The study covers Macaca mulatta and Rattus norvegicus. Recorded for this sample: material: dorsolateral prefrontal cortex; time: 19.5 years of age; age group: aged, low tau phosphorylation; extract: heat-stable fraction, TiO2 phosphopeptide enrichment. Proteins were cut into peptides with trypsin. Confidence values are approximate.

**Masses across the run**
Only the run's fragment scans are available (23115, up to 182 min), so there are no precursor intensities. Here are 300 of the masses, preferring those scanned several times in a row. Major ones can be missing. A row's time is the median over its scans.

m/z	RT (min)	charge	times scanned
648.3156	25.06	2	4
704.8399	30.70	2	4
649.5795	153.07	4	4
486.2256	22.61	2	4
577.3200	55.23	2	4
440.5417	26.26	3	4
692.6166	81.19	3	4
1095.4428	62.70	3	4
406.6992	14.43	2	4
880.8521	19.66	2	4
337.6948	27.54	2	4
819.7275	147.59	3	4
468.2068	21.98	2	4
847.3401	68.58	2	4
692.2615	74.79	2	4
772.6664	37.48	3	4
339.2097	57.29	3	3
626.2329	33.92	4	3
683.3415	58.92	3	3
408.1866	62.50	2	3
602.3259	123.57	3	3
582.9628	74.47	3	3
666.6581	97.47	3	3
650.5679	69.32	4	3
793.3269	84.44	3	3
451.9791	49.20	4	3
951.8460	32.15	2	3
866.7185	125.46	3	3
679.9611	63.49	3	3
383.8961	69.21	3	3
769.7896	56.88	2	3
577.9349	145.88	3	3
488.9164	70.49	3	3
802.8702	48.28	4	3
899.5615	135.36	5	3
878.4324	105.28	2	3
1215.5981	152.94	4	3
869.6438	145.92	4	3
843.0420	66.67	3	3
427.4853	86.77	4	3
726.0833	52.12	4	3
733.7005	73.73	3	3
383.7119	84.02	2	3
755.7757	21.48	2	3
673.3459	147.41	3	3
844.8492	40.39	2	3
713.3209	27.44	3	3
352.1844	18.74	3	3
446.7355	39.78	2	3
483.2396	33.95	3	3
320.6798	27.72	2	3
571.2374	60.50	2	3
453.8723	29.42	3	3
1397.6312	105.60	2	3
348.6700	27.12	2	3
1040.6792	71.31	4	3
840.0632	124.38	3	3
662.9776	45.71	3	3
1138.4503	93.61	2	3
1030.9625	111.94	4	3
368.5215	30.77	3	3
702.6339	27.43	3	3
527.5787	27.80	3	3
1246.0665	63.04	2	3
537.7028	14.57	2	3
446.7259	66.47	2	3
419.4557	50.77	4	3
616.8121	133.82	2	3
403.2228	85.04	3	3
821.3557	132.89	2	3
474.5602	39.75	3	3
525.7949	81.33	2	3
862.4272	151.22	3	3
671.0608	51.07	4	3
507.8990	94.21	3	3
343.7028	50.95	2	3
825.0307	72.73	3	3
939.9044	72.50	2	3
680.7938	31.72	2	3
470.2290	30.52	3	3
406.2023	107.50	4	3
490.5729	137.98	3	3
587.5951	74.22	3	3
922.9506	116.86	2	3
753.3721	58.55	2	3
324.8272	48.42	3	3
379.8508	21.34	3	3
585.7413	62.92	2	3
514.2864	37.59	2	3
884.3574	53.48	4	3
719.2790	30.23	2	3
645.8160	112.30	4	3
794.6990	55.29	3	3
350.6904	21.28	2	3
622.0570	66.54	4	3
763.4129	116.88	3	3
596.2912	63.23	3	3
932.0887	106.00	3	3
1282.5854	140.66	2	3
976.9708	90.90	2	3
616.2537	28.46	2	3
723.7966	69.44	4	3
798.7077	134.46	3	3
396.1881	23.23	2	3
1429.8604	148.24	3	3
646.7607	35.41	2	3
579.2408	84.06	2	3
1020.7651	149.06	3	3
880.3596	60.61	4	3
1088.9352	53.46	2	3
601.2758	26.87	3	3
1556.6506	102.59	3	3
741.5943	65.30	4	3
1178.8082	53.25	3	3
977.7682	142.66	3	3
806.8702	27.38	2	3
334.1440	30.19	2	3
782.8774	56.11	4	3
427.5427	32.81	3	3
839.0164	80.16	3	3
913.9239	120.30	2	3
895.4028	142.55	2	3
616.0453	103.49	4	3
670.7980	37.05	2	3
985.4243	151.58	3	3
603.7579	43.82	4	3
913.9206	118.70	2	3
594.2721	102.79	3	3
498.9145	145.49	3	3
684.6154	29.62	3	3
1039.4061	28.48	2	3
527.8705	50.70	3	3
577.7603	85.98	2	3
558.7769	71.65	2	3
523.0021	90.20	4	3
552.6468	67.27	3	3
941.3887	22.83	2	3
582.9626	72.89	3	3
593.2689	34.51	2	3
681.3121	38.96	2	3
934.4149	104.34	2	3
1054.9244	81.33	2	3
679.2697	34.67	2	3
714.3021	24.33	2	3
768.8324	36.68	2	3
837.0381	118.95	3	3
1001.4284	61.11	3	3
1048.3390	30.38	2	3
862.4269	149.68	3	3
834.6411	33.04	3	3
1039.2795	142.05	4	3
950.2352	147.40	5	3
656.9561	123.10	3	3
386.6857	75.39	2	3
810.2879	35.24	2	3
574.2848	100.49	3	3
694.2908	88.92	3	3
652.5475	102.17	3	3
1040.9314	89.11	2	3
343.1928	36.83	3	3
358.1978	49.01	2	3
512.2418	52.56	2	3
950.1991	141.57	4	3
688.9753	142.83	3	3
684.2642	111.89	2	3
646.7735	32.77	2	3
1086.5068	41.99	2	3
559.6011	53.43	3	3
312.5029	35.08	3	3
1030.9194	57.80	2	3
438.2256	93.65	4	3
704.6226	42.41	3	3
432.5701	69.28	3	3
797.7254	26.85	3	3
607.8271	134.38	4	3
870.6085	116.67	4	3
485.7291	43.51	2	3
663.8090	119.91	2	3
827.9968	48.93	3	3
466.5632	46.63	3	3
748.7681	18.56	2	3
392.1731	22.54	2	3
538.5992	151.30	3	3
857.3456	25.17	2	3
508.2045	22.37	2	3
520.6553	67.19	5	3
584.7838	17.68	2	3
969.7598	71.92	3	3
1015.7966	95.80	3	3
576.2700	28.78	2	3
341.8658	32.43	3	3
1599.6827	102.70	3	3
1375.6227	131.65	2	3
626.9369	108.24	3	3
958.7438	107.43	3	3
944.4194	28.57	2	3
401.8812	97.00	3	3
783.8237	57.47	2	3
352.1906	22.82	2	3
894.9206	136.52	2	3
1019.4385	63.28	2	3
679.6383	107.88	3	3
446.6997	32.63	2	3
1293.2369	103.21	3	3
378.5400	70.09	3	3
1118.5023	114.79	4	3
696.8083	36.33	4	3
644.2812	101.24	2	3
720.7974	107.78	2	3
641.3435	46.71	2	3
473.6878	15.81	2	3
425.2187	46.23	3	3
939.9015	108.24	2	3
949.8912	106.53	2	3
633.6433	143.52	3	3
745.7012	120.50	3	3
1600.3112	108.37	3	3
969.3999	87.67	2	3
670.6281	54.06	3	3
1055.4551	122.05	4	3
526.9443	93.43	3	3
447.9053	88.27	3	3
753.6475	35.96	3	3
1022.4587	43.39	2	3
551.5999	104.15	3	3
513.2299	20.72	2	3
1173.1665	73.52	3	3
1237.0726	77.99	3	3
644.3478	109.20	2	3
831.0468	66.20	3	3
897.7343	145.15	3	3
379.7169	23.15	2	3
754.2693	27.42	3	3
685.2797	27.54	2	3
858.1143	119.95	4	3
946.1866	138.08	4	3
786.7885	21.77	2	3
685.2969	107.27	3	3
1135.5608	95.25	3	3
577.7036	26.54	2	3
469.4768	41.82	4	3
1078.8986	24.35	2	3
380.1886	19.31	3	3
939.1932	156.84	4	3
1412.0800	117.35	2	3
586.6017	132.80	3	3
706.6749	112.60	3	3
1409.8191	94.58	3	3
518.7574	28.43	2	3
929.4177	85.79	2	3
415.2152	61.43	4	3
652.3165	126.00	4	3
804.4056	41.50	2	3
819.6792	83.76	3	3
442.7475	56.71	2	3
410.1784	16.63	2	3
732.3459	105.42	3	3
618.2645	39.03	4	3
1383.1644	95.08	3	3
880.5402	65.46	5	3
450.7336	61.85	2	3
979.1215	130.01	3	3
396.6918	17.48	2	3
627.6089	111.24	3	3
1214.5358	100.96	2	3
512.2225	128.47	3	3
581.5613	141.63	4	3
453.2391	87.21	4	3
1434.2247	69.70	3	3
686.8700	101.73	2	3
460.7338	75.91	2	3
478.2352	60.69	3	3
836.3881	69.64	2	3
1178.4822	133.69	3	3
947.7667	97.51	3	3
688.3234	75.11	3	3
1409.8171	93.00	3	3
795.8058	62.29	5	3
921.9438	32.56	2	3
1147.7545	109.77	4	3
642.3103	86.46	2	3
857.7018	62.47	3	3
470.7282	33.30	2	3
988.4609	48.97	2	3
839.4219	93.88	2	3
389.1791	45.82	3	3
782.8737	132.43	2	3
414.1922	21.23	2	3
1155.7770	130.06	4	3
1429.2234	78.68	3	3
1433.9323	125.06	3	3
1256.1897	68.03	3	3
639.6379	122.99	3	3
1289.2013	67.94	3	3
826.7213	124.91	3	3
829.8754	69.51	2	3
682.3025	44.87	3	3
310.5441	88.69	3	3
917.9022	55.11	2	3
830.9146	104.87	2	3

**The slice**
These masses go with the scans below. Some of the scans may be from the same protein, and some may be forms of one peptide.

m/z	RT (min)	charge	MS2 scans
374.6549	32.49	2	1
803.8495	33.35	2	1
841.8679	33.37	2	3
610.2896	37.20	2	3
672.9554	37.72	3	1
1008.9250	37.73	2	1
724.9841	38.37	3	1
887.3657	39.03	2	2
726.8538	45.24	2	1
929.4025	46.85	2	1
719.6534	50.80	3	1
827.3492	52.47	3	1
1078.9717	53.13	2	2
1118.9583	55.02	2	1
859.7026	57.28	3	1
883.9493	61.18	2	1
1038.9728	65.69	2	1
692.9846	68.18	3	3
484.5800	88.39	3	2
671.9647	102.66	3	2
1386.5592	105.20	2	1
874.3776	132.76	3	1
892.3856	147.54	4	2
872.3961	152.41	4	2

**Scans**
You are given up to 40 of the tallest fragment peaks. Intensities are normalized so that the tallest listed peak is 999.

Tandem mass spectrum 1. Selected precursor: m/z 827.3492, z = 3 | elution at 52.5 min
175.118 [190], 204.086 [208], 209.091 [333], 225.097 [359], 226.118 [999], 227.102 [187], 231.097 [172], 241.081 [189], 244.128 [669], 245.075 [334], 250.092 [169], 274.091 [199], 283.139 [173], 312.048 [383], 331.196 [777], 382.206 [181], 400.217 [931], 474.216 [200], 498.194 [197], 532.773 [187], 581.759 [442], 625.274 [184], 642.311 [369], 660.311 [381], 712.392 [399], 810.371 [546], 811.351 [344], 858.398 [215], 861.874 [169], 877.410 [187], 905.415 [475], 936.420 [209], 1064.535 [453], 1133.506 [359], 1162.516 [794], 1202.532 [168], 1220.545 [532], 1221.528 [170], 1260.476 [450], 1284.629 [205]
Ion assignments: 331.196 (y3 +PSK) | 498.194 (y4 +S(+79.97)) | 810.371 (y7 +PSK) | 1260.476 (y11) | 244.128 (b2 +DK) | 474.216 (b4 +TE) | 660.311 (b6 +SV) | 905.415 (b9 +TSG) | 1133.506 (b11 +PM) | 1220.545 (b12 +S) | 400.217 (y4-H3PO4) | 712.392 (y7-H3PO4) | 936.420 (y9-H3PO4) | 1162.516 (y11-H3PO4) | 581.759 (y11-H3PO4++) | 625.274 (y12-H3PO4++) | 811.351 (y16-H3PO4++) | 861.874 (y17-H3PO4++) | 226.118 (b2-H2O) | 227.102 (b2-NH3) | 642.311 (b6-H2O) | 1202.532 (b12-H2O) | 231.097 (internal-TE)
Matches: {"DKTESVTSGPMSPEGS(+79.97)PSKS(+79.97)PSK": "high, 95%"}
Protein: Adducin 2 (ADD2, F7CGX1)

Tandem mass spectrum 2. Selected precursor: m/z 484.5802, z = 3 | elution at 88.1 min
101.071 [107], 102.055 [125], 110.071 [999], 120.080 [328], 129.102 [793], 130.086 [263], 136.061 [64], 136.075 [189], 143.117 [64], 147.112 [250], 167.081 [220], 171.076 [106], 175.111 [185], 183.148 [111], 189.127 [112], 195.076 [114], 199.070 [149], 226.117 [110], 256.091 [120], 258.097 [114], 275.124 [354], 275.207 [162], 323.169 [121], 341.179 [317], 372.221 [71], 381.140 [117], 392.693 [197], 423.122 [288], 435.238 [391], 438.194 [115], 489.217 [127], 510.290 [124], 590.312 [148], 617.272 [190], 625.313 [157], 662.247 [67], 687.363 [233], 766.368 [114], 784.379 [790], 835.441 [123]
Ion assignments: 147.112 (y1 +K) | 510.290 (y4 +YSL) | 625.313 (y5 +D) | 835.441 (y7 +PI) | 275.124 (b2 +HH) | 489.217 (b4 +VD) | 617.272 (b5 +Q) | 129.102 (y1-H2O) | 130.086 (y1-NH3) | 101.071 (imm Q) | 110.071 (imm H) | 136.075 (imm Y)
Matches: {"HHVDQPIDYSLK": "very high, 99%"}
Protein: Adenomatous polyposis coli protein (EGK_16751, G7MVJ3)

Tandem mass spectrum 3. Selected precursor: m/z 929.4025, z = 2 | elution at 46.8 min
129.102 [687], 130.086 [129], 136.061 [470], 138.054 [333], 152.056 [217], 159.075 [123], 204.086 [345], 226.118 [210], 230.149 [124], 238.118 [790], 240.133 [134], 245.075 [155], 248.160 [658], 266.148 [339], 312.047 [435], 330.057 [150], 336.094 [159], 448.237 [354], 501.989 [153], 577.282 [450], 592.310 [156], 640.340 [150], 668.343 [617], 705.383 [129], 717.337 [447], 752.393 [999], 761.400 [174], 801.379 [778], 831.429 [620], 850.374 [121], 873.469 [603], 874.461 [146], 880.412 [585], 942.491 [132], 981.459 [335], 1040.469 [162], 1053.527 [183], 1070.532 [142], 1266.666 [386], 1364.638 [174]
Ion assignments: 248.160 (y2 +TK) | 448.237 (y4 +AE) | 577.282 (y5 +E) | 705.383 (y6 +K) | 873.469 (y8 +PA) | 1040.469 (y9 +S(+79.97)) | 1364.638 (y12 +PVQ) | 850.374 (y15++ +PAS(+79.97)) | 159.075 (b2 +SA) | 129.102 (y1-H2O) | 130.086 (y1-NH3) | 230.149 (y2-H2O) | 942.491 (y9-H3PO4) | 1070.532 (y10-H3PO4) | 1266.666 (y12-H3PO4) | 717.337 (y13-H3PO4++) | 801.379 (y15-H3PO4++) | 238.118 (b3-H2O) | 592.310 (b7-H3PO4) | 880.412 (precursor-H3PO4++) | 240.133 (internal-APA) | 336.094 (internal-PAS(+79.97))
Matches: {"SAPAS(+79.97)PVQS(+79.97)PAKEAETK": "very high, 99%"}
Protein: Adducin 2 (ADD2, F7CGX1)

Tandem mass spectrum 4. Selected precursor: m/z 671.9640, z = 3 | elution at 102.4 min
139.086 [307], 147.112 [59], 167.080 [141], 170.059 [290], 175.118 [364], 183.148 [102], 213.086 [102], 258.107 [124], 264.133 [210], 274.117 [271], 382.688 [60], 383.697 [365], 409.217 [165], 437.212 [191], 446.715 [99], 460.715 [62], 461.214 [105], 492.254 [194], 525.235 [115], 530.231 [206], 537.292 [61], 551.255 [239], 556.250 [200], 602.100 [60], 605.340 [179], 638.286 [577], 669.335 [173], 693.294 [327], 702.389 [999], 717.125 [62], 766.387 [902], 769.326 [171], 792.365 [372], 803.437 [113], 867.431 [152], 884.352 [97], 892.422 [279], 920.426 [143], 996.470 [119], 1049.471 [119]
Ion assignments: 175.118 (y1 +R) | 409.217 (y3 +FS) | 556.250 (y4 +M(+15.99)) | 669.335 (y5 +L) | 766.387 (y6 +P) | 383.697 (y6++) | 867.431 (y7 +T) | 996.470 (y8 +E) | 492.254 (y4-CH4SO) | 605.340 (y5-CH4SO) | 702.389 (y6-CH4SO) | 803.437 (y7-CH4SO) | 167.080 (b2-H3PO4) | 264.133 (b3-H3PO4) | 530.231 (b5-H3PO4) | 693.294 (b6-H3PO4) | 792.365 (b7-H3PO4) | 920.426 (b8-H3PO4) | 460.715 (b8-H3PO4++) | 1049.471 (b9-H3PO4) | 525.235 (b9-H3PO4++) | 258.107 (internal-QE) | 461.214 (internal-PPEH)
Matches: {"S(+79.97)PPEHYVQETPLM(+15.99)FSR": "very high, 99%"}
Protein: Adenomatous polyposis coli protein (EGK_16751, G7MVJ3)

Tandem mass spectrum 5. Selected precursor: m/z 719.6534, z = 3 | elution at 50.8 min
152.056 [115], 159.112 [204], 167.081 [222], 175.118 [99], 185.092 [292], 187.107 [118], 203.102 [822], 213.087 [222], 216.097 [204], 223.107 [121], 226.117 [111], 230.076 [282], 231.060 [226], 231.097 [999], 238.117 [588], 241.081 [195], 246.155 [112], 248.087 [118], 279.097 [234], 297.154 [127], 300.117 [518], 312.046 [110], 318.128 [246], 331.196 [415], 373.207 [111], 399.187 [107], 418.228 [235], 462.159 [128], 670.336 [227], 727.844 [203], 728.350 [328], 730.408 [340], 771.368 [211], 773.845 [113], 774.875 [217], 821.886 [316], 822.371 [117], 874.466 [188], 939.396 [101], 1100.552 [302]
Ion assignments: 331.196 (y3 +PSK) | 418.228 (y4 +S) | 730.408 (y7 +PSK) | 874.466 (y9 +GS) | 1100.552 (y11 +PE) | 231.097 (b2 +TE) | 318.128 (b3 +S) | 727.844 (y15-H3PO4++) | 771.368 (y16-H3PO4++) | 821.886 (y17-H3PO4++) | 213.087 (b2-H2O) | 300.117 (b3-H2O) | 399.187 (b4-H2O) | 203.102 (a2) | 159.112 (internal-SV-CO) | 167.081 (internal-SP-H2O) | 185.092 (internal-SP) | 187.107 (internal-SV) | 728.350 (y15-H3PO4++ isotope)
Matches: {"TESVTSGPMS(+79.97)PEGSPSKSPSK": "high, 95%"}
Protein: Adducin 2 (ADD2, F7CGX1)

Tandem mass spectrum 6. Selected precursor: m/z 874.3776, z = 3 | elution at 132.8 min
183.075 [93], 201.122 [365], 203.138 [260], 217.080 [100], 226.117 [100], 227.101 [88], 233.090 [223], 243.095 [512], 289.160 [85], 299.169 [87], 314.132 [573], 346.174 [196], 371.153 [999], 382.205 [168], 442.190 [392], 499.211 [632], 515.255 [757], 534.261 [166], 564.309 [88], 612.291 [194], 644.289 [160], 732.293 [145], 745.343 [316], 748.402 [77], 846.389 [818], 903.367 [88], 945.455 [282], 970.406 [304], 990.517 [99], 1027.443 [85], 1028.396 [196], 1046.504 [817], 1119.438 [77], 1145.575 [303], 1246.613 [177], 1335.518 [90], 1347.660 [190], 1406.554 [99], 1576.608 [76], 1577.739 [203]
Ion assignments: 203.138 (y2 +LA) | 732.293 (b6) | 903.367 (b8 +GN) | 1119.438 (b10 +ES) | 1335.518 (b12 +SE) | 1406.554 (b13 +A) | 1028.396 (b19++) | 226.117 (b2-H2O) | 227.101 (b2-NH3) | 243.095 (b4-NH3++) | 1576.608 (b15-H3PO4)
Matches: {"DKEETEGNESSEATS(+79.97)PVNAIYSLA": "moderate, 75%", "DKEETEGNESSEAT(+79.97)SPVNAIYSLA": "very low, 10%"}
Protein: Neurofascin (NFASC, F6V3D0)

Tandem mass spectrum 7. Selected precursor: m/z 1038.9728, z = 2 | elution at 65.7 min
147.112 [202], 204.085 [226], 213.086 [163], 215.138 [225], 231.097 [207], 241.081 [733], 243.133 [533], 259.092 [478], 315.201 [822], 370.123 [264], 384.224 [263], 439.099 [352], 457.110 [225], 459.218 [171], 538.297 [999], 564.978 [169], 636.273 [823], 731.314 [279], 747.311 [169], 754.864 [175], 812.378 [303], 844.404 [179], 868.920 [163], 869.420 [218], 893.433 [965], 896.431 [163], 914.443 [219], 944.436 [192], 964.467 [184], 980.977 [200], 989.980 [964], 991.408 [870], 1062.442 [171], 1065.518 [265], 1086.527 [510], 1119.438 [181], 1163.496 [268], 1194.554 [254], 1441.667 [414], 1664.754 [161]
Ion assignments: 147.112 (y1 +K) | 315.201 (y3 +PA) | 636.273 (y6 +PGS(+79.97)) | 991.408 (y9 +PEE) | 1062.442 (y10 +A) | 1163.496 (y11 +T) | 243.133 (b2 +LE) | 914.443 (b8) | 1086.527 (b10 +TA) | 1441.667 (b13 +PEE) | 384.224 (y4-H3PO4) | 538.297 (y6-H3PO4) | 747.311 (y7-H2O) | 893.433 (y9-H3PO4) | 964.467 (y10-H3PO4) | 1065.518 (y11-H3PO4) | 1194.554 (y12-H3PO4) | 754.864 (y15-H3PO4++) | 812.378 (y16-H3PO4++) | 868.920 (y17-H3PO4++) | 896.431 (b8-H2O) | 1664.754 (b16-H3PO4) | 215.138 (a2) | 989.980 (precursor-H3PO4++) | 213.086 (internal-ET-H2O) | 231.097 (internal-ET) | 241.081 (internal-EE-H2O) | 259.092 (internal-EE) | 869.420 (y17-H3PO4++ isotope)
Matches: {"LELDGEKETAPEEPGS(+79.97)PAK": "very high, 99%"}
Protein: Adducin 2 (ADD2, F7CGX1)

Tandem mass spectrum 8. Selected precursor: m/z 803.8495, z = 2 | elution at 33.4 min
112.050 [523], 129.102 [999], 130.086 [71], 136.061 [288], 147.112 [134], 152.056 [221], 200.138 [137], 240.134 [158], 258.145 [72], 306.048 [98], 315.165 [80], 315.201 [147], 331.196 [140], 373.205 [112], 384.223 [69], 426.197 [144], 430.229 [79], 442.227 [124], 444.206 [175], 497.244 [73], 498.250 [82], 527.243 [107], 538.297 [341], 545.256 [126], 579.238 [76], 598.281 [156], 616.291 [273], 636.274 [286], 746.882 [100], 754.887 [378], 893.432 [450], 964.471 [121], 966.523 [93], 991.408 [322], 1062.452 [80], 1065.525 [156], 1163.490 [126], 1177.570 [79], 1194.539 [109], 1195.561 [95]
Against scan 7, the neutral mass is about 470.25 Da lighter. The peaks in common include scan 7's y1, y3, y6, y9, y10 and y11. Shifted by that mass: scan 7's b8 to 444.206 (b4 here), b10 to 616.291 (b6 here).
Ion assignments: 147.112 (y1 +K) | 315.201 (y3 +PA) | 636.274 (y6 +PGS(+79.97)) | 991.408 (y9 +PEE) | 1062.452 (y10 +A) | 1163.490 (y11 +T) | 315.165 (b3 +GEK) | 444.206 (b4 +E) | 545.256 (b5 +T) | 616.291 (b6 +A) | 129.102 (y1-H2O) | 130.086 (y1-NH3) | 200.138 (y2-H2O) | 384.223 (y4-H3PO4) | 538.297 (y6-H3PO4) | 893.432 (y9-H3PO4) | 964.471 (y10-H3PO4) | 1065.525 (y11-H3PO4) | 426.197 (b4-H2O) | 527.243 (b5-H2O) | 598.281 (b6-H2O) | 240.134 (internal-EK-H2O) | 258.145 (internal-EK) | 430.229 (internal-KETA)
Matches: {"GEKETAPEEPGS(+79.97)PAK": "very high, 99%"}
Protein: Adducin 2 (ADD2, F7CGX1)

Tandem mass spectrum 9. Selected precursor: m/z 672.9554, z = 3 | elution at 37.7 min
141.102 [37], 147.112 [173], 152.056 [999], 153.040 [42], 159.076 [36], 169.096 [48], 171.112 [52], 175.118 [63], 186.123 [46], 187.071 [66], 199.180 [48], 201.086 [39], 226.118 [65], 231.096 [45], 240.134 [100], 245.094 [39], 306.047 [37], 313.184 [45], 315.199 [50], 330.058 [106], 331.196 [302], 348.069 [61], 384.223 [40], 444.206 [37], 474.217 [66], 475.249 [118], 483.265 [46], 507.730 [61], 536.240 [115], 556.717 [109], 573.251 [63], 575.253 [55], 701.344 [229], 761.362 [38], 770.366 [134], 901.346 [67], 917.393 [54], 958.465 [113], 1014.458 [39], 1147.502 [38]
Ion assignments: 147.112 (y1 +K) | 331.196 (y3 +PS) | 475.249 (y5 +GS) | 701.344 (y7 +PE) | 556.717 (y10++ +PM(+15.99)S(+79.97)) | 474.217 (b4) | 761.362 (b7 +SVT) | 575.253 (b11++) | 313.184 (y3-H2O) | 770.366 (y8-H3PO4) | 917.393 (y9-H3PO4) | 1014.458 (y10-H3PO4) | 507.730 (y10-H3PO4++) | 536.240 (y11-H3PO4++) | 226.118 (b2-H2O) | 444.206 (b9-H2O++) | 159.076 (internal-EG-CO) | 187.071 (internal-EG) | 231.096 (internal-TE) | 245.094 (internal-PM(+15.99))
Matches: {"DKTESVTSGPM(+15.99)S(+79.97)PEGSPSK": "very high, 99%"}
Protein: Adducin 2 (ADD2, F7CGX1)

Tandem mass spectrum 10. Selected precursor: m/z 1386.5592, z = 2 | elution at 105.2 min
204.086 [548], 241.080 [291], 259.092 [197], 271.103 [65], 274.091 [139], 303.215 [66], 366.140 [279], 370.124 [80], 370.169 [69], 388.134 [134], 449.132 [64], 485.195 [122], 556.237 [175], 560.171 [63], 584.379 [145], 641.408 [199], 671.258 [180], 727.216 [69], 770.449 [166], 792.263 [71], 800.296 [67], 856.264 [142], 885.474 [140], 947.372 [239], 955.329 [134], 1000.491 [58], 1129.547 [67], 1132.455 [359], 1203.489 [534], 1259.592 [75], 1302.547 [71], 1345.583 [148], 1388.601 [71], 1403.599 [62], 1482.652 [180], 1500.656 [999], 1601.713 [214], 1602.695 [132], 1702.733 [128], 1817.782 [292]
Ion assignments: 271.103 (y2 +DH) | 370.169 (y3 +V) | 485.195 (y4 +D) | 556.237 (y5 +A) | 671.258 (y6 +D) | 800.296 (y7 +E) | 947.372 (y8 +F) | 1132.455 (y10 +GQ) | 1203.489 (y11 +A) | 1302.547 (y12 +V) | 1403.599 (y13 +T) | 1500.656 (y14 +P) | 1601.713 (y15 +T) | 1702.733 (y16 +T) | 1817.782 (y17 +D) | 727.216 (b6) | 856.264 (b7 +E) | 955.329 (b8 +V) | 1482.652 (y14-H2O) | 792.263 (b7-CH4SO) | 449.132 (internal-EDGM(+15.99))
Matches: {"DYEDGM(+15.99)EVDTTPTVAGQFEDADVDH": "very high, 99%"}
Protein: Methylosome subunit pICln (CLNS1A, A0A1D5QSS3)

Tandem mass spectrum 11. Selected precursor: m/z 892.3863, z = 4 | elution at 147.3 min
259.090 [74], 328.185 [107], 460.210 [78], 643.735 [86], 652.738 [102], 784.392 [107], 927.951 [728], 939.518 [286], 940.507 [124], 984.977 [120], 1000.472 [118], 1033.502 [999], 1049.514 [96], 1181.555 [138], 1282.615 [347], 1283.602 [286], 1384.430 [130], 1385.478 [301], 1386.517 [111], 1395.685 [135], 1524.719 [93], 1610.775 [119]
Ion assignments: 1181.555 (y9) | 1282.615 (y10 +T) | 1395.685 (y11 +L) | 1610.775 (y13 +SQ) | 927.951 (y15++ +PF) | 984.977 (y16++ +N) | 1033.502 (y17++ +P) | 1049.514 (y8-NH3) | 1384.430 (b12-H2O) | 652.738 (b12-H3PO4++) | 259.090 (internal-EE)
Matches: {"GDEDTKDDS(+79.97)EETVPNPFSQLTDQELEEYKK": "low, 55%", "GDEDT(+79.97)KDDSEETVPNPFSQLTDQELEEYKK": "very low, 30%"}
Protein: Adducin 2 (ADD2, F7CGX1)

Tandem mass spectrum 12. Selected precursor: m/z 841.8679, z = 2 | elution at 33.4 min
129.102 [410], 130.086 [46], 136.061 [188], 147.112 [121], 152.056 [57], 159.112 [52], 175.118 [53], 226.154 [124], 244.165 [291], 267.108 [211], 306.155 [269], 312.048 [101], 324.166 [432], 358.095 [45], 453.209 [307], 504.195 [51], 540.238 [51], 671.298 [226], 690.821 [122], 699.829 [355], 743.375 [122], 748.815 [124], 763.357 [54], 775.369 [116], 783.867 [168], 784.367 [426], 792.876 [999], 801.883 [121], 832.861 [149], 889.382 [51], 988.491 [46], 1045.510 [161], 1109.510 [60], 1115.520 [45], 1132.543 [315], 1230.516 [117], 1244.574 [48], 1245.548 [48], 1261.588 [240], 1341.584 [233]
Ion assignments: 147.112 (y1 +K) | 244.165 (y2 +P) | 1230.516 (y10) | 748.815 (y12++ +HE) | 324.166 (b3 +SVH) | 453.209 (b4 +E) | 540.238 (b5 +S) | 1109.510 (b10) | 129.102 (y1-H2O) | 130.086 (y1-NH3) | 226.154 (y2-H2O) | 988.491 (y8-H3PO4) | 1045.510 (y9-H3PO4) | 1132.543 (y10-H3PO4) | 1261.588 (y11-H3PO4) | 699.829 (y12-H3PO4++) | 306.155 (b3-H2O) | 1341.584 (b12-H3PO4) | 671.298 (b12-H3PO4++) | 159.112 (a2) | 792.876 (precursor-H3PO4++) | 832.861 (precursor-H2O++) | 267.108 (internal-HE)
Matches: {"SVHESGQNNRYS(+79.97)PK": "very high, 99%"}
Protein: Neurabin-1 (PPP1R9A, F7H7K4)

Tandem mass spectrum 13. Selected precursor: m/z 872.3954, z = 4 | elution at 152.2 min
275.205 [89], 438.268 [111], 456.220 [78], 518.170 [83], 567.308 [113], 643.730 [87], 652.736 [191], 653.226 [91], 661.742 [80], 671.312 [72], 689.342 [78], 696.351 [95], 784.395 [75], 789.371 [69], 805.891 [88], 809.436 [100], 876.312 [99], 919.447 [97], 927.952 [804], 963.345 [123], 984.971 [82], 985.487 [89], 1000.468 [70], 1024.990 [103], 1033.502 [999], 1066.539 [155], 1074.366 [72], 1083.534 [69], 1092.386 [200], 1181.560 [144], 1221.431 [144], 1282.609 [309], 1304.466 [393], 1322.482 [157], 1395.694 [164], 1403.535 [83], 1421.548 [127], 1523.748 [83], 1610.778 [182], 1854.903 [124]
Ion assignments: 275.205 (y2 +KK) | 438.268 (y3 +Y) | 567.308 (y4 +E) | 696.351 (y5 +E) | 809.436 (y6 +L) | 1066.539 (y8 +QE) | 1181.560 (y9 +D) | 1282.609 (y10 +T) | 1395.694 (y11 +L) | 1523.748 (y12 +Q) | 1610.778 (y13 +S) | 805.891 (y13++) | 1854.903 (y15 +PF) | 927.952 (y15++) | 984.971 (y16++ +N) | 1033.502 (y17++ +P) | 689.342 (y17+++) | 518.170 (b5) | 876.312 (b8 +KDD) | 963.345 (b9 +S) | 1092.386 (b10 +E) | 1221.431 (b11 +E) | 1322.482 (b12 +T) | 661.742 (b12++) | 1421.548 (b13 +V) | 919.447 (y15-NH3++) | 1024.990 (y17-NH3++) | 1074.366 (b10-H2O) | 1304.466 (b12-H2O) | 652.736 (b12-H2O++) | 653.226 (b12-NH3++) | 1403.535 (b13-H2O) | 456.220 (internal-PNPF) | 671.312 (internal-PNPFSQ)
Matches: {"GDEDTKDDSEETVPNPFSQLTDQELEEYKK": "very high, 99%"}
Protein: Adducin 2 (ADD2, F7CGX1)

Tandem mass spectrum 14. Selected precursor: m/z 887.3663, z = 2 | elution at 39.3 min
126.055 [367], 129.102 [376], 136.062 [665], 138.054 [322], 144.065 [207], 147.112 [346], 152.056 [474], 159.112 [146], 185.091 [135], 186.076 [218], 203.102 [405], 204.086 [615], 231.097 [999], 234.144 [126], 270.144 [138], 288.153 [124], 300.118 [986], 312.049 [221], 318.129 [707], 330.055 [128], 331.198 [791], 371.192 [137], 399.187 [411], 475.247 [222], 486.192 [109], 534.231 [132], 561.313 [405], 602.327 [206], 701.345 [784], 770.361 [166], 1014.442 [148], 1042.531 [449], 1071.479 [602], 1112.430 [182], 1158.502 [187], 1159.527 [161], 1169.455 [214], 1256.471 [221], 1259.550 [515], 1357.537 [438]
Relative to scan 9, the neutral mass is about 243.13 Da lighter. Recurring here: that scan's y1, y3, y5 and y7. Shifted by that mass: that scan's b4 to 231.097 (b2 here).
Ion assignments: 147.112 (y1 +K) | 234.144 (y2 +S) | 331.198 (y3 +P) | 475.247 (y5 +GS) | 701.345 (y7 +PE) | 1112.430 (y10 +PM(+15.99)S(+79.97)) | 1169.455 (y11 +G) | 1256.471 (y12 +S) | 1357.537 (y13 +T) | 231.097 (b2 +TE) | 318.129 (b3 +S) | 129.102 (y1-H2O) | 770.361 (y8-H3PO4) | 1014.442 (y10-H3PO4) | 1071.479 (y11-H3PO4) | 1158.502 (y12-H3PO4) | 1259.550 (y13-H3PO4) | 300.118 (b3-H2O) | 399.187 (b4-H2O) | 203.102 (a2) | 185.091 (internal-SP) | 270.144 (internal-SVT-H2O) | 288.153 (internal-SVT)
Matches: {"TESVTSGPM(+15.99)S(+79.97)PEGSPSK": "very high, 99%"}
Protein: Adducin 2 (ADD2, F7CGX1)

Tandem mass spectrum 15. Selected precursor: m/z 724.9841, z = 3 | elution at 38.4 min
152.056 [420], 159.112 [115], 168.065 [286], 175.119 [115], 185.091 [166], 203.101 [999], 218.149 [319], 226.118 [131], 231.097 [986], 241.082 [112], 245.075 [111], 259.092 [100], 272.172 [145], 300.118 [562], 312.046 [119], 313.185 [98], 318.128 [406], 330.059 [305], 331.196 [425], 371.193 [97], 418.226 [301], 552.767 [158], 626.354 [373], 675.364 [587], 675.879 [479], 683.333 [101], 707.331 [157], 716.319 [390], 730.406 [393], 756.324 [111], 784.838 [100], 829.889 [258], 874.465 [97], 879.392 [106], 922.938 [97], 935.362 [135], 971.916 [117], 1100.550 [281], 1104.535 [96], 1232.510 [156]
Relative to scan 5, the neutral mass is about 15.99 Da heavier. Shared peaks include scan 5's b2, b3, y3, y4, y7, y9 and y11.
Ion assignments: 331.196 (y3 +PSK) | 418.226 (y4 +S) | 730.406 (y7 +PSK) | 874.465 (y9 +GS) | 1100.550 (y11 +PE) | 756.324 (y14++ +PM(+15.99)S(+79.97)) | 784.838 (y15++ +G) | 971.916 (y19++) | 231.097 (b2 +TE) | 318.128 (b3 +S) | 313.185 (y3-H2O) | 707.331 (y14-H3PO4++) | 829.889 (y17-H3PO4++) | 922.938 (y19-H3PO4++) | 300.118 (b3-H2O) | 203.101 (a2) | 185.091 (internal-SP)
Matches: {"TESVTSGPM(+15.99)S(+79.97)PEGSPSKSPSK": "very high, 98%"}
Protein: Adducin 2 (ADD2, F7CGX1)

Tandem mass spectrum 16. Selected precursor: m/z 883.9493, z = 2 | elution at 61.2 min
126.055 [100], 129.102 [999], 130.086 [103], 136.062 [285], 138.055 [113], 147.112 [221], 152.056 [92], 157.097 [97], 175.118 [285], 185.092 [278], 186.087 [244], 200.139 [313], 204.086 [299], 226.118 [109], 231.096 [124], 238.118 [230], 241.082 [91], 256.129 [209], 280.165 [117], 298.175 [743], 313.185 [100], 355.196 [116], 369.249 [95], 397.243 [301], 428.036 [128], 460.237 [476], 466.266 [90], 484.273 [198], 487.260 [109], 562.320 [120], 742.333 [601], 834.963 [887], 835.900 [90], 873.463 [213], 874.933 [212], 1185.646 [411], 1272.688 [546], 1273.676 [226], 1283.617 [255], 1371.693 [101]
Ion assignments: 147.112 (y1 +K) | 562.320 (y5) | 1283.617 (y11) | 185.092 (b2 +SP) | 298.175 (b3 +L) | 397.243 (b4 +V) | 484.273 (b5 +S) | 129.102 (y1-H2O) | 130.086 (y1-NH3) | 873.463 (y8-H3PO4) | 1185.646 (y11-H3PO4) | 280.165 (b3-H2O) | 466.266 (b5-H2O) | 157.097 (a2) | 369.249 (a4) | 834.963 (precursor-H3PO4++) | 874.933 (precursor-H2O++) | 313.185 (internal-PSK)
Matches: {"SPLVSPSKS(+79.97)LEEGTKK": "high, 85%"}
Protein: Adducin 2 (ADD2, F7CGX1)

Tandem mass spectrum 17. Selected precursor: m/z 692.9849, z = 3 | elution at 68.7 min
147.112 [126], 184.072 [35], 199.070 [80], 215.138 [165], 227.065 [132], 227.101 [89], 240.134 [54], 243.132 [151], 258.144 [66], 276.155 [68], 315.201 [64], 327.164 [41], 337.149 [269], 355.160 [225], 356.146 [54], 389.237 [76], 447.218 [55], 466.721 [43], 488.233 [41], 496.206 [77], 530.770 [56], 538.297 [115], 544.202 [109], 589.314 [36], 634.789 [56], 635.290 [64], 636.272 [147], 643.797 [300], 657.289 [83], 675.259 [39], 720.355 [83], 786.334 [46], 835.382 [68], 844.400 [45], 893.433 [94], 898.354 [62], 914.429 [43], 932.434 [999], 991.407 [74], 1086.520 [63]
The same neutral mass as scan 7, in a different charge state, but 3 min later. The peaks in common include scan 7's b2, b10, y1, y3, y6 and y9.
Ion assignments: 147.112 (y1 +K) | 315.201 (y3 +PA) | 636.272 (y6 +PGS(+79.97)) | 991.407 (y9 +PEE) | 496.206 (y9++) | 243.132 (b2 +LE) | 1086.520 (b10) | 538.297 (y6-H3PO4) | 893.433 (y9-H3PO4) | 447.218 (y9-H3PO4++) | 215.138 (a2) | 356.146 (internal-PEE) | 488.233 (internal-EKET)
Matches: {"LELDGEKETAPEEPGS(+79.97)PAK": "high, 90%"}
Protein: Adducin 2 (ADD2, F7CGX1)

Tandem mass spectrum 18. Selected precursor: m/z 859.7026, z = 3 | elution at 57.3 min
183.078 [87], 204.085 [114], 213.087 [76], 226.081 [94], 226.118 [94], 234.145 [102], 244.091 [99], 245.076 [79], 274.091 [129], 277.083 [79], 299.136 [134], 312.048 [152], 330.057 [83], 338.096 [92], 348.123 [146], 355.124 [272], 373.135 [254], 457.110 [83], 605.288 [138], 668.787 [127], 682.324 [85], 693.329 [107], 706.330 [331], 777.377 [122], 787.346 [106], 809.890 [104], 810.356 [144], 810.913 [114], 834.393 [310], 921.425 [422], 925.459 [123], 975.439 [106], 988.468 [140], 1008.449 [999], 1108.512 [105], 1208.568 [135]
Ion assignments: 234.145 (y2 +SK) | 605.288 (y6) | 706.330 (y7 +T) | 777.377 (y8 +A) | 834.393 (y9 +G) | 921.425 (y10 +S) | 1008.449 (y11 +S) | 1208.568 (y13 +TV) | 244.091 (b2 +EN) | 373.135 (b3 +E) | 226.081 (b2-H2O) | 355.124 (b3-H2O)
Matches: {"ENEIS(+79.97)PTNSTSQTVSSGATNGAESK with an M+1 precursor": "low, 50%", "ENEIS(+79.97)PTN(+0.98)STSQTVSSGATNGAESK": "very low, 10%", "ENEISPTNS(+79.97)TSQTVSSGATNGAESK with an M+1 precursor": "very low, 10%", "ENEISPTNSTS(+79.97)QTVSSGATNGAESK with an M+1 precursor": "very low, 5%"}
Protein: Adenomatous polyposis coli protein (EGK_16751, G7MVJ3), if the peptide is right

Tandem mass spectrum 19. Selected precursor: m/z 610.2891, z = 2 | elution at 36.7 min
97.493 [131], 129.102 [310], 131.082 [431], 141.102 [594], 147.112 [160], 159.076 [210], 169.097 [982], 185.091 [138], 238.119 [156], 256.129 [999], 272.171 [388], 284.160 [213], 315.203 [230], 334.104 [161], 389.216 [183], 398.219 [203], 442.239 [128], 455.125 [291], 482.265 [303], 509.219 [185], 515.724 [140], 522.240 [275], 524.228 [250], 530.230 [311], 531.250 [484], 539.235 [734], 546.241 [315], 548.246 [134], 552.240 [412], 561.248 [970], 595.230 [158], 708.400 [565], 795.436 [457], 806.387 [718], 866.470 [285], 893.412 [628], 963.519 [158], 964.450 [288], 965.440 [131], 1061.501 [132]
Ion assignments: 147.112 (y1 +K) | 315.203 (y3 +PA) | 806.387 (y7) | 893.412 (y8 +S) | 964.450 (y9 +A) | 1061.501 (y10 +P) | 531.250 (y10++) | 159.076 (b2 +SA) | 256.129 (b3 +P) | 129.102 (y1-H2O) | 708.400 (y7-H3PO4) | 795.436 (y8-H3PO4) | 398.219 (y8-H3PO4++) | 866.470 (y9-H3PO4) | 963.519 (y10-H3PO4) | 482.265 (y10-H3PO4++) | 238.119 (b3-H2O) | 131.082 (a2) | 141.102 (internal-AP-CO) | 169.097 (internal-AP) | 185.091 (internal-SP) | 284.160 (internal-SPV)
Matches: {"SAPASPVQS(+79.97)PAK": "very high, 99%"}
Protein: Adducin 2 (ADD2, F7CGX1)

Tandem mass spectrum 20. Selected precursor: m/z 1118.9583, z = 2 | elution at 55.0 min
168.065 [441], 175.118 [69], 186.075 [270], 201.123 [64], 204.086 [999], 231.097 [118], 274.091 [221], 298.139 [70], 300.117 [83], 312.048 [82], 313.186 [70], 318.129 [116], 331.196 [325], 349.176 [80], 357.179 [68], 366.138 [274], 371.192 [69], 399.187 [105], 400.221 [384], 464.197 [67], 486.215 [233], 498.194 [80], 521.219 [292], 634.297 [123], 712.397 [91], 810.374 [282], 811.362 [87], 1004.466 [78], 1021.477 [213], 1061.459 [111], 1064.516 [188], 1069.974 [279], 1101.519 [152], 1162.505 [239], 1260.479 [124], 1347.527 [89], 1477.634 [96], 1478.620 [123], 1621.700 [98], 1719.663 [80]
Against scan 5, this peptide measures about 79.96 Da heavier. The peaks in common include that scan's b2, b3 and y3. Shifted by that mass: that scan's y4 to 498.194, y7 to 810.374.
Ion assignments: 331.196 (y3 +PSK) | 498.194 (y4 +S(+79.97)) | 810.374 (y7 +PSK) | 1260.479 (y11) | 1347.527 (y12 +S) | 1719.663 (y16) | 231.097 (b2 +TE) | 318.129 (b3 +S) | 313.186 (y3-H2O) | 400.221 (y4-H3PO4) | 712.397 (y7-H3PO4) | 1162.505 (y11-H3PO4) | 1477.634 (y14-H3PO4) | 1621.700 (y16-H3PO4) | 300.117 (b3-H2O) | 399.187 (b4-H2O) | 1069.974 (precursor-H3PO4++)
Matches: {"TESVTSGPMSPEGS(+79.97)PSKS(+79.97)PSK": "high, 85%"}
Protein: Adducin 2 (ADD2, F7CGX1)

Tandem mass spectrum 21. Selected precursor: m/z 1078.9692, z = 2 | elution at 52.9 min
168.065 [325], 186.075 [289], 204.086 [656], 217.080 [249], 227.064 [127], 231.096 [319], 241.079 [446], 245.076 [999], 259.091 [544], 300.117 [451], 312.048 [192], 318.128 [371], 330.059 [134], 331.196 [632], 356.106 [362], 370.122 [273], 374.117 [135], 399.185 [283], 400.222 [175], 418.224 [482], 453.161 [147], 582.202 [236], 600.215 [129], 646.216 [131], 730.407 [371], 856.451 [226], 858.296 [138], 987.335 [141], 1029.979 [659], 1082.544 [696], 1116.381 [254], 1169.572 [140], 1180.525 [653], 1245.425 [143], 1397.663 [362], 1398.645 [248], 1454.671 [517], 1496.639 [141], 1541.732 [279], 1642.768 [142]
Same neutral mass as scan 5, at another charge, but 2 min later. A modification may sit on another residue here, which would move the fragments between the two sites. Shared peaks include that scan's b2, b3, y3, y4 and y7.
Ion assignments: 331.196 (y3 +PSK) | 418.224 (y4 +S) | 730.407 (y7 +PSK) | 1180.525 (y11) | 231.096 (b2 +TE) | 318.128 (b3 +S) | 400.222 (y4-H2O) | 856.451 (y9-H3PO4) | 1082.544 (y11-H3PO4) | 1169.572 (y12-H3PO4) | 1397.663 (y14-H3PO4) | 1541.732 (y16-H3PO4) | 1642.768 (y17-H3PO4) | 300.117 (b3-H2O) | 399.185 (b4-H2O) | 1029.979 (precursor-H3PO4++) | 217.080 (internal-ES)
Matches: {"TESVTSGPMSPEGS(+79.97)PSKSPSK": "high, 90%"}
Protein: Adducin 2 (ADD2, F7CGX1)

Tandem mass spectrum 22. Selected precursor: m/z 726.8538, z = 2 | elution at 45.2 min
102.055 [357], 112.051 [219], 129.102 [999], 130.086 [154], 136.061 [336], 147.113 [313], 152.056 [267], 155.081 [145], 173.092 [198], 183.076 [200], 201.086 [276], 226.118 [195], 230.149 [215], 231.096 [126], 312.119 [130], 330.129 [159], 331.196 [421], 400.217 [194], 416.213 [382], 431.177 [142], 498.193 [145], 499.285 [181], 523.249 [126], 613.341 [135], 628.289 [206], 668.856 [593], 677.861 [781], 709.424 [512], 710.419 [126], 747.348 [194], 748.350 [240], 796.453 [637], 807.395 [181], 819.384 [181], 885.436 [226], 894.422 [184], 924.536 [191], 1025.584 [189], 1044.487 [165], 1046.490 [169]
Ion assignments: 147.113 (y1 +K) | 331.196 (y3 +PS) | 498.193 (y4 +S(+79.97)) | 807.395 (y7 +PLV) | 894.422 (y8 +S) | 201.086 (b2 +EA) | 330.129 (b3 +E) | 431.177 (b4 +T) | 129.102 (y1-H2O) | 130.086 (y1-NH3) | 400.217 (y4-H3PO4) | 499.285 (y5-H3PO4) | 709.424 (y7-H3PO4) | 796.453 (y8-H3PO4) | 924.536 (y9-H3PO4) | 1025.584 (y10-H3PO4) | 613.341 (y12-H3PO4++) | 183.076 (b2-H2O) | 312.119 (b3-H2O) | 628.289 (b6-H2O) | 102.055 (a1) | 173.092 (a2) | 677.861 (precursor-H3PO4++) | 230.149 (internal-TK) | 231.096 (internal-ET)
Matches: {"EAETKSPLVS(+79.97)PSK": "very high, 99%"}
Protein: Adducin 2 (ADD2, F7CGX1)

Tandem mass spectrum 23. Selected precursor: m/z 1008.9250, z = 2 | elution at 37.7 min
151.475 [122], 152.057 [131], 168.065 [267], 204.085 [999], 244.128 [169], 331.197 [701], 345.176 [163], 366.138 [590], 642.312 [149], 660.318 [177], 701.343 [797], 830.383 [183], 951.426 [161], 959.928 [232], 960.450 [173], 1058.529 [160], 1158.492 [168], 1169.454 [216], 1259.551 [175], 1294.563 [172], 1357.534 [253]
Compared with scan 14, this peptide measures about 243.12 Da heavier. Shared peaks include scan 14's y3, y7, y11 and y13.
Ion assignments: 331.197 (y3 +PSK) | 701.343 (y7) | 1169.454 (y11) | 1357.534 (y13 +TS) | 244.128 (b2 +DK) | 345.176 (b3 +T) | 660.318 (b6 +ESV) | 1259.551 (y13-H3PO4) | 642.312 (b6-H2O) | 830.383 (b8-H2O) | 959.928 (precursor-H3PO4++)
Matches: {"DKTESVTSGPM(+15.99)S(+79.97)PEGSPSK": "moderate, 80%", "DKTESVTS(+79.97)GPM(+15.99)SPEGSPSK": "very low, 5%"}
Protein: Adducin 2 (ADD2, F7CGX1)

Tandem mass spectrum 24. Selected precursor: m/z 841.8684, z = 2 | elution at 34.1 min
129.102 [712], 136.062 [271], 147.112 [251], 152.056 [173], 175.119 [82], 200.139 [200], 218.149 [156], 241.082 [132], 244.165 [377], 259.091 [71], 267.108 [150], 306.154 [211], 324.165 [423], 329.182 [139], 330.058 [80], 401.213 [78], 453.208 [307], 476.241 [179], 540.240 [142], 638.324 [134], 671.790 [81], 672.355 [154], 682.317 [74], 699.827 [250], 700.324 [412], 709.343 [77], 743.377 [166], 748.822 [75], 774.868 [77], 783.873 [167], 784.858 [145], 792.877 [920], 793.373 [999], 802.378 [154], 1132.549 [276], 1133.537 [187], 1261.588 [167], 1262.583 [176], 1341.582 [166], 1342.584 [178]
Same precursor as scan 12. The peaks in common include scan 12's b3, b4, b5, y1, y2 and y12++.
Ion assignments: 147.112 (y1 +K) | 244.165 (y2 +P) | 748.822 (y12++) | 324.165 (b3 +SVH) | 453.208 (b4 +E) | 540.240 (b5 +S) | 129.102 (y1-H2O) | 1132.549 (y10-H3PO4) | 1261.588 (y11-H3PO4) | 699.827 (y12-H3PO4++) | 306.154 (b3-H2O) | 1341.582 (b12-H3PO4) | 792.877 (precursor-H3PO4++) | 267.108 (internal-HE) | 700.324 (y12-H3PO4++ isotope) | 793.373 (precursor-H3PO4++ isotope) | 1262.583 (y11-H3PO4 isotope) | 1342.584 (b12-H3PO4 isotope)
Matches: {"SVHESGQNNRYS(+79.97)PK": "high, 95%"}
Protein: Neurabin-1 (PPP1R9A, F7H7K4)

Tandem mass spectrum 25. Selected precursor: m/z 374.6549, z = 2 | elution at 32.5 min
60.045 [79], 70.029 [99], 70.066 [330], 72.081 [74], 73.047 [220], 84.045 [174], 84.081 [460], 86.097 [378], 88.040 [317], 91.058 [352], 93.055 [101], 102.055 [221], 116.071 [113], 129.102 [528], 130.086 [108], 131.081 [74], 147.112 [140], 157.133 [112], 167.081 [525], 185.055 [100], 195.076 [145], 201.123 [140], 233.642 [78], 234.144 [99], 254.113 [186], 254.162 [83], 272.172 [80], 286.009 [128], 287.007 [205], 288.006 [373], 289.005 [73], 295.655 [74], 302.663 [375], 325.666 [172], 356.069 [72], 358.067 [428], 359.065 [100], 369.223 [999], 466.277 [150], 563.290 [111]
Ion assignments: 167.081 (b2-H2O) | 60.045 (a1) | 70.066 (imm P) | 88.040 (imm D)
Matches: {"SPGC(+57.02)GDR": "low, 40%"}
Protein: Peptidase (Prosome, macropain) 26S subunit, ATPase 5, isoform CRA_a (Psmc5, A6HK20, Rattus norvegicus), if the peptide is right

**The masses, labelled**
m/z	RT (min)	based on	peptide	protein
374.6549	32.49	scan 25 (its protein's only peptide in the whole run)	SPGC(+57.02)GDR (only a guess)	Psmc5, if the peptide is right (rests on one peptide)
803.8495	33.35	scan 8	GEKETAPEEPGS(+79.97)PAK	ADD2
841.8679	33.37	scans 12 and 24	SVHESGQNNRYS(+79.97)PK	PPP1R9A
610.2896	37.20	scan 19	SAPASPVQS(+79.97)PAK	ADD2
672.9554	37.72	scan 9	DKTESVTSGPM(+15.99)S(+79.97)PEGSPSK	ADD2
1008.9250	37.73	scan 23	DKTESVTSGPM(+15.99)S(+79.97)PEGSPSK (site uncertain)	ADD2
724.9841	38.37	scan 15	TESVTSGPM(+15.99)S(+79.97)PEGSPSKSPSK	ADD2
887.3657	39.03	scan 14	TESVTSGPM(+15.99)S(+79.97)PEGSPSK	ADD2
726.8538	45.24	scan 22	EAETKSPLVS(+79.97)PSK	ADD2
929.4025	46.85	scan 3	SAPAS(+79.97)PVQS(+79.97)PAKEAETK	ADD2
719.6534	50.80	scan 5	TESVTSGPMS(+79.97)PEGSPSKSPSK	ADD2
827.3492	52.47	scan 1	DKTESVTSGPMSPEGS(+79.97)PSKS(+79.97)PSK	ADD2
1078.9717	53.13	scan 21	TESVTSGPMSPEGS(+79.97)PSKSPSK	ADD2
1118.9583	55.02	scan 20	TESVTSGPMSPEGS(+79.97)PSKS(+79.97)PSK	ADD2
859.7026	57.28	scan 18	ENEIS(+79.97)PTNSTSQTVSSGATNGAESK with an M+1 precursor (uncertain)	Adenomatous polyposis coli protein (G7MVJ3), if the peptide is right
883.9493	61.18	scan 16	SPLVSPSKS(+79.97)LEEGTKK	ADD2
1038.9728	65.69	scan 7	LELDGEKETAPEEPGS(+79.97)PAK	ADD2
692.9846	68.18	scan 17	LELDGEKETAPEEPGS(+79.97)PAK	ADD2
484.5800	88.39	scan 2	HHVDQPIDYSLK	Adenomatous polyposis coli protein (G7MVJ3)
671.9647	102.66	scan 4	S(+79.97)PPEHYVQETPLM(+15.99)FSR	Adenomatous polyposis coli protein (G7MVJ3)
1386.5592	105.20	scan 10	DYEDGM(+15.99)EVDTTPTVAGQFEDADVDH	CLNS1A
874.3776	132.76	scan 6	DKEETEGNESSEATS(+79.97)PVNAIYSLA (site uncertain)	NFASC
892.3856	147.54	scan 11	GDEDTKDDS(+79.97)EETVPNPFSQLTDQELEEYKK (site uncertain)	ADD2
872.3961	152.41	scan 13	GDEDTKDDSEETVPNPFSQLTDQELEEYKK	ADD2

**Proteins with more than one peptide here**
- Scans 1, 3, 5, 7, 8, 9, 11, 13, 14, 15, 16, 17, 19, 20, 21, 22 and 23: 11 peptides of Adducin 2 (ADD2, F7CGX1). These scans cover residues 541-570, 577-628 and 682-704 of its 726 residues.
- Scans 2 and 4: 2 peptides of Adenomatous polyposis coli protein (EGK_16751, G7MVJ3). These scans cover residues 1265-1276 and 1465-1480 of its 2937 residues. Scan 18 may belong here too.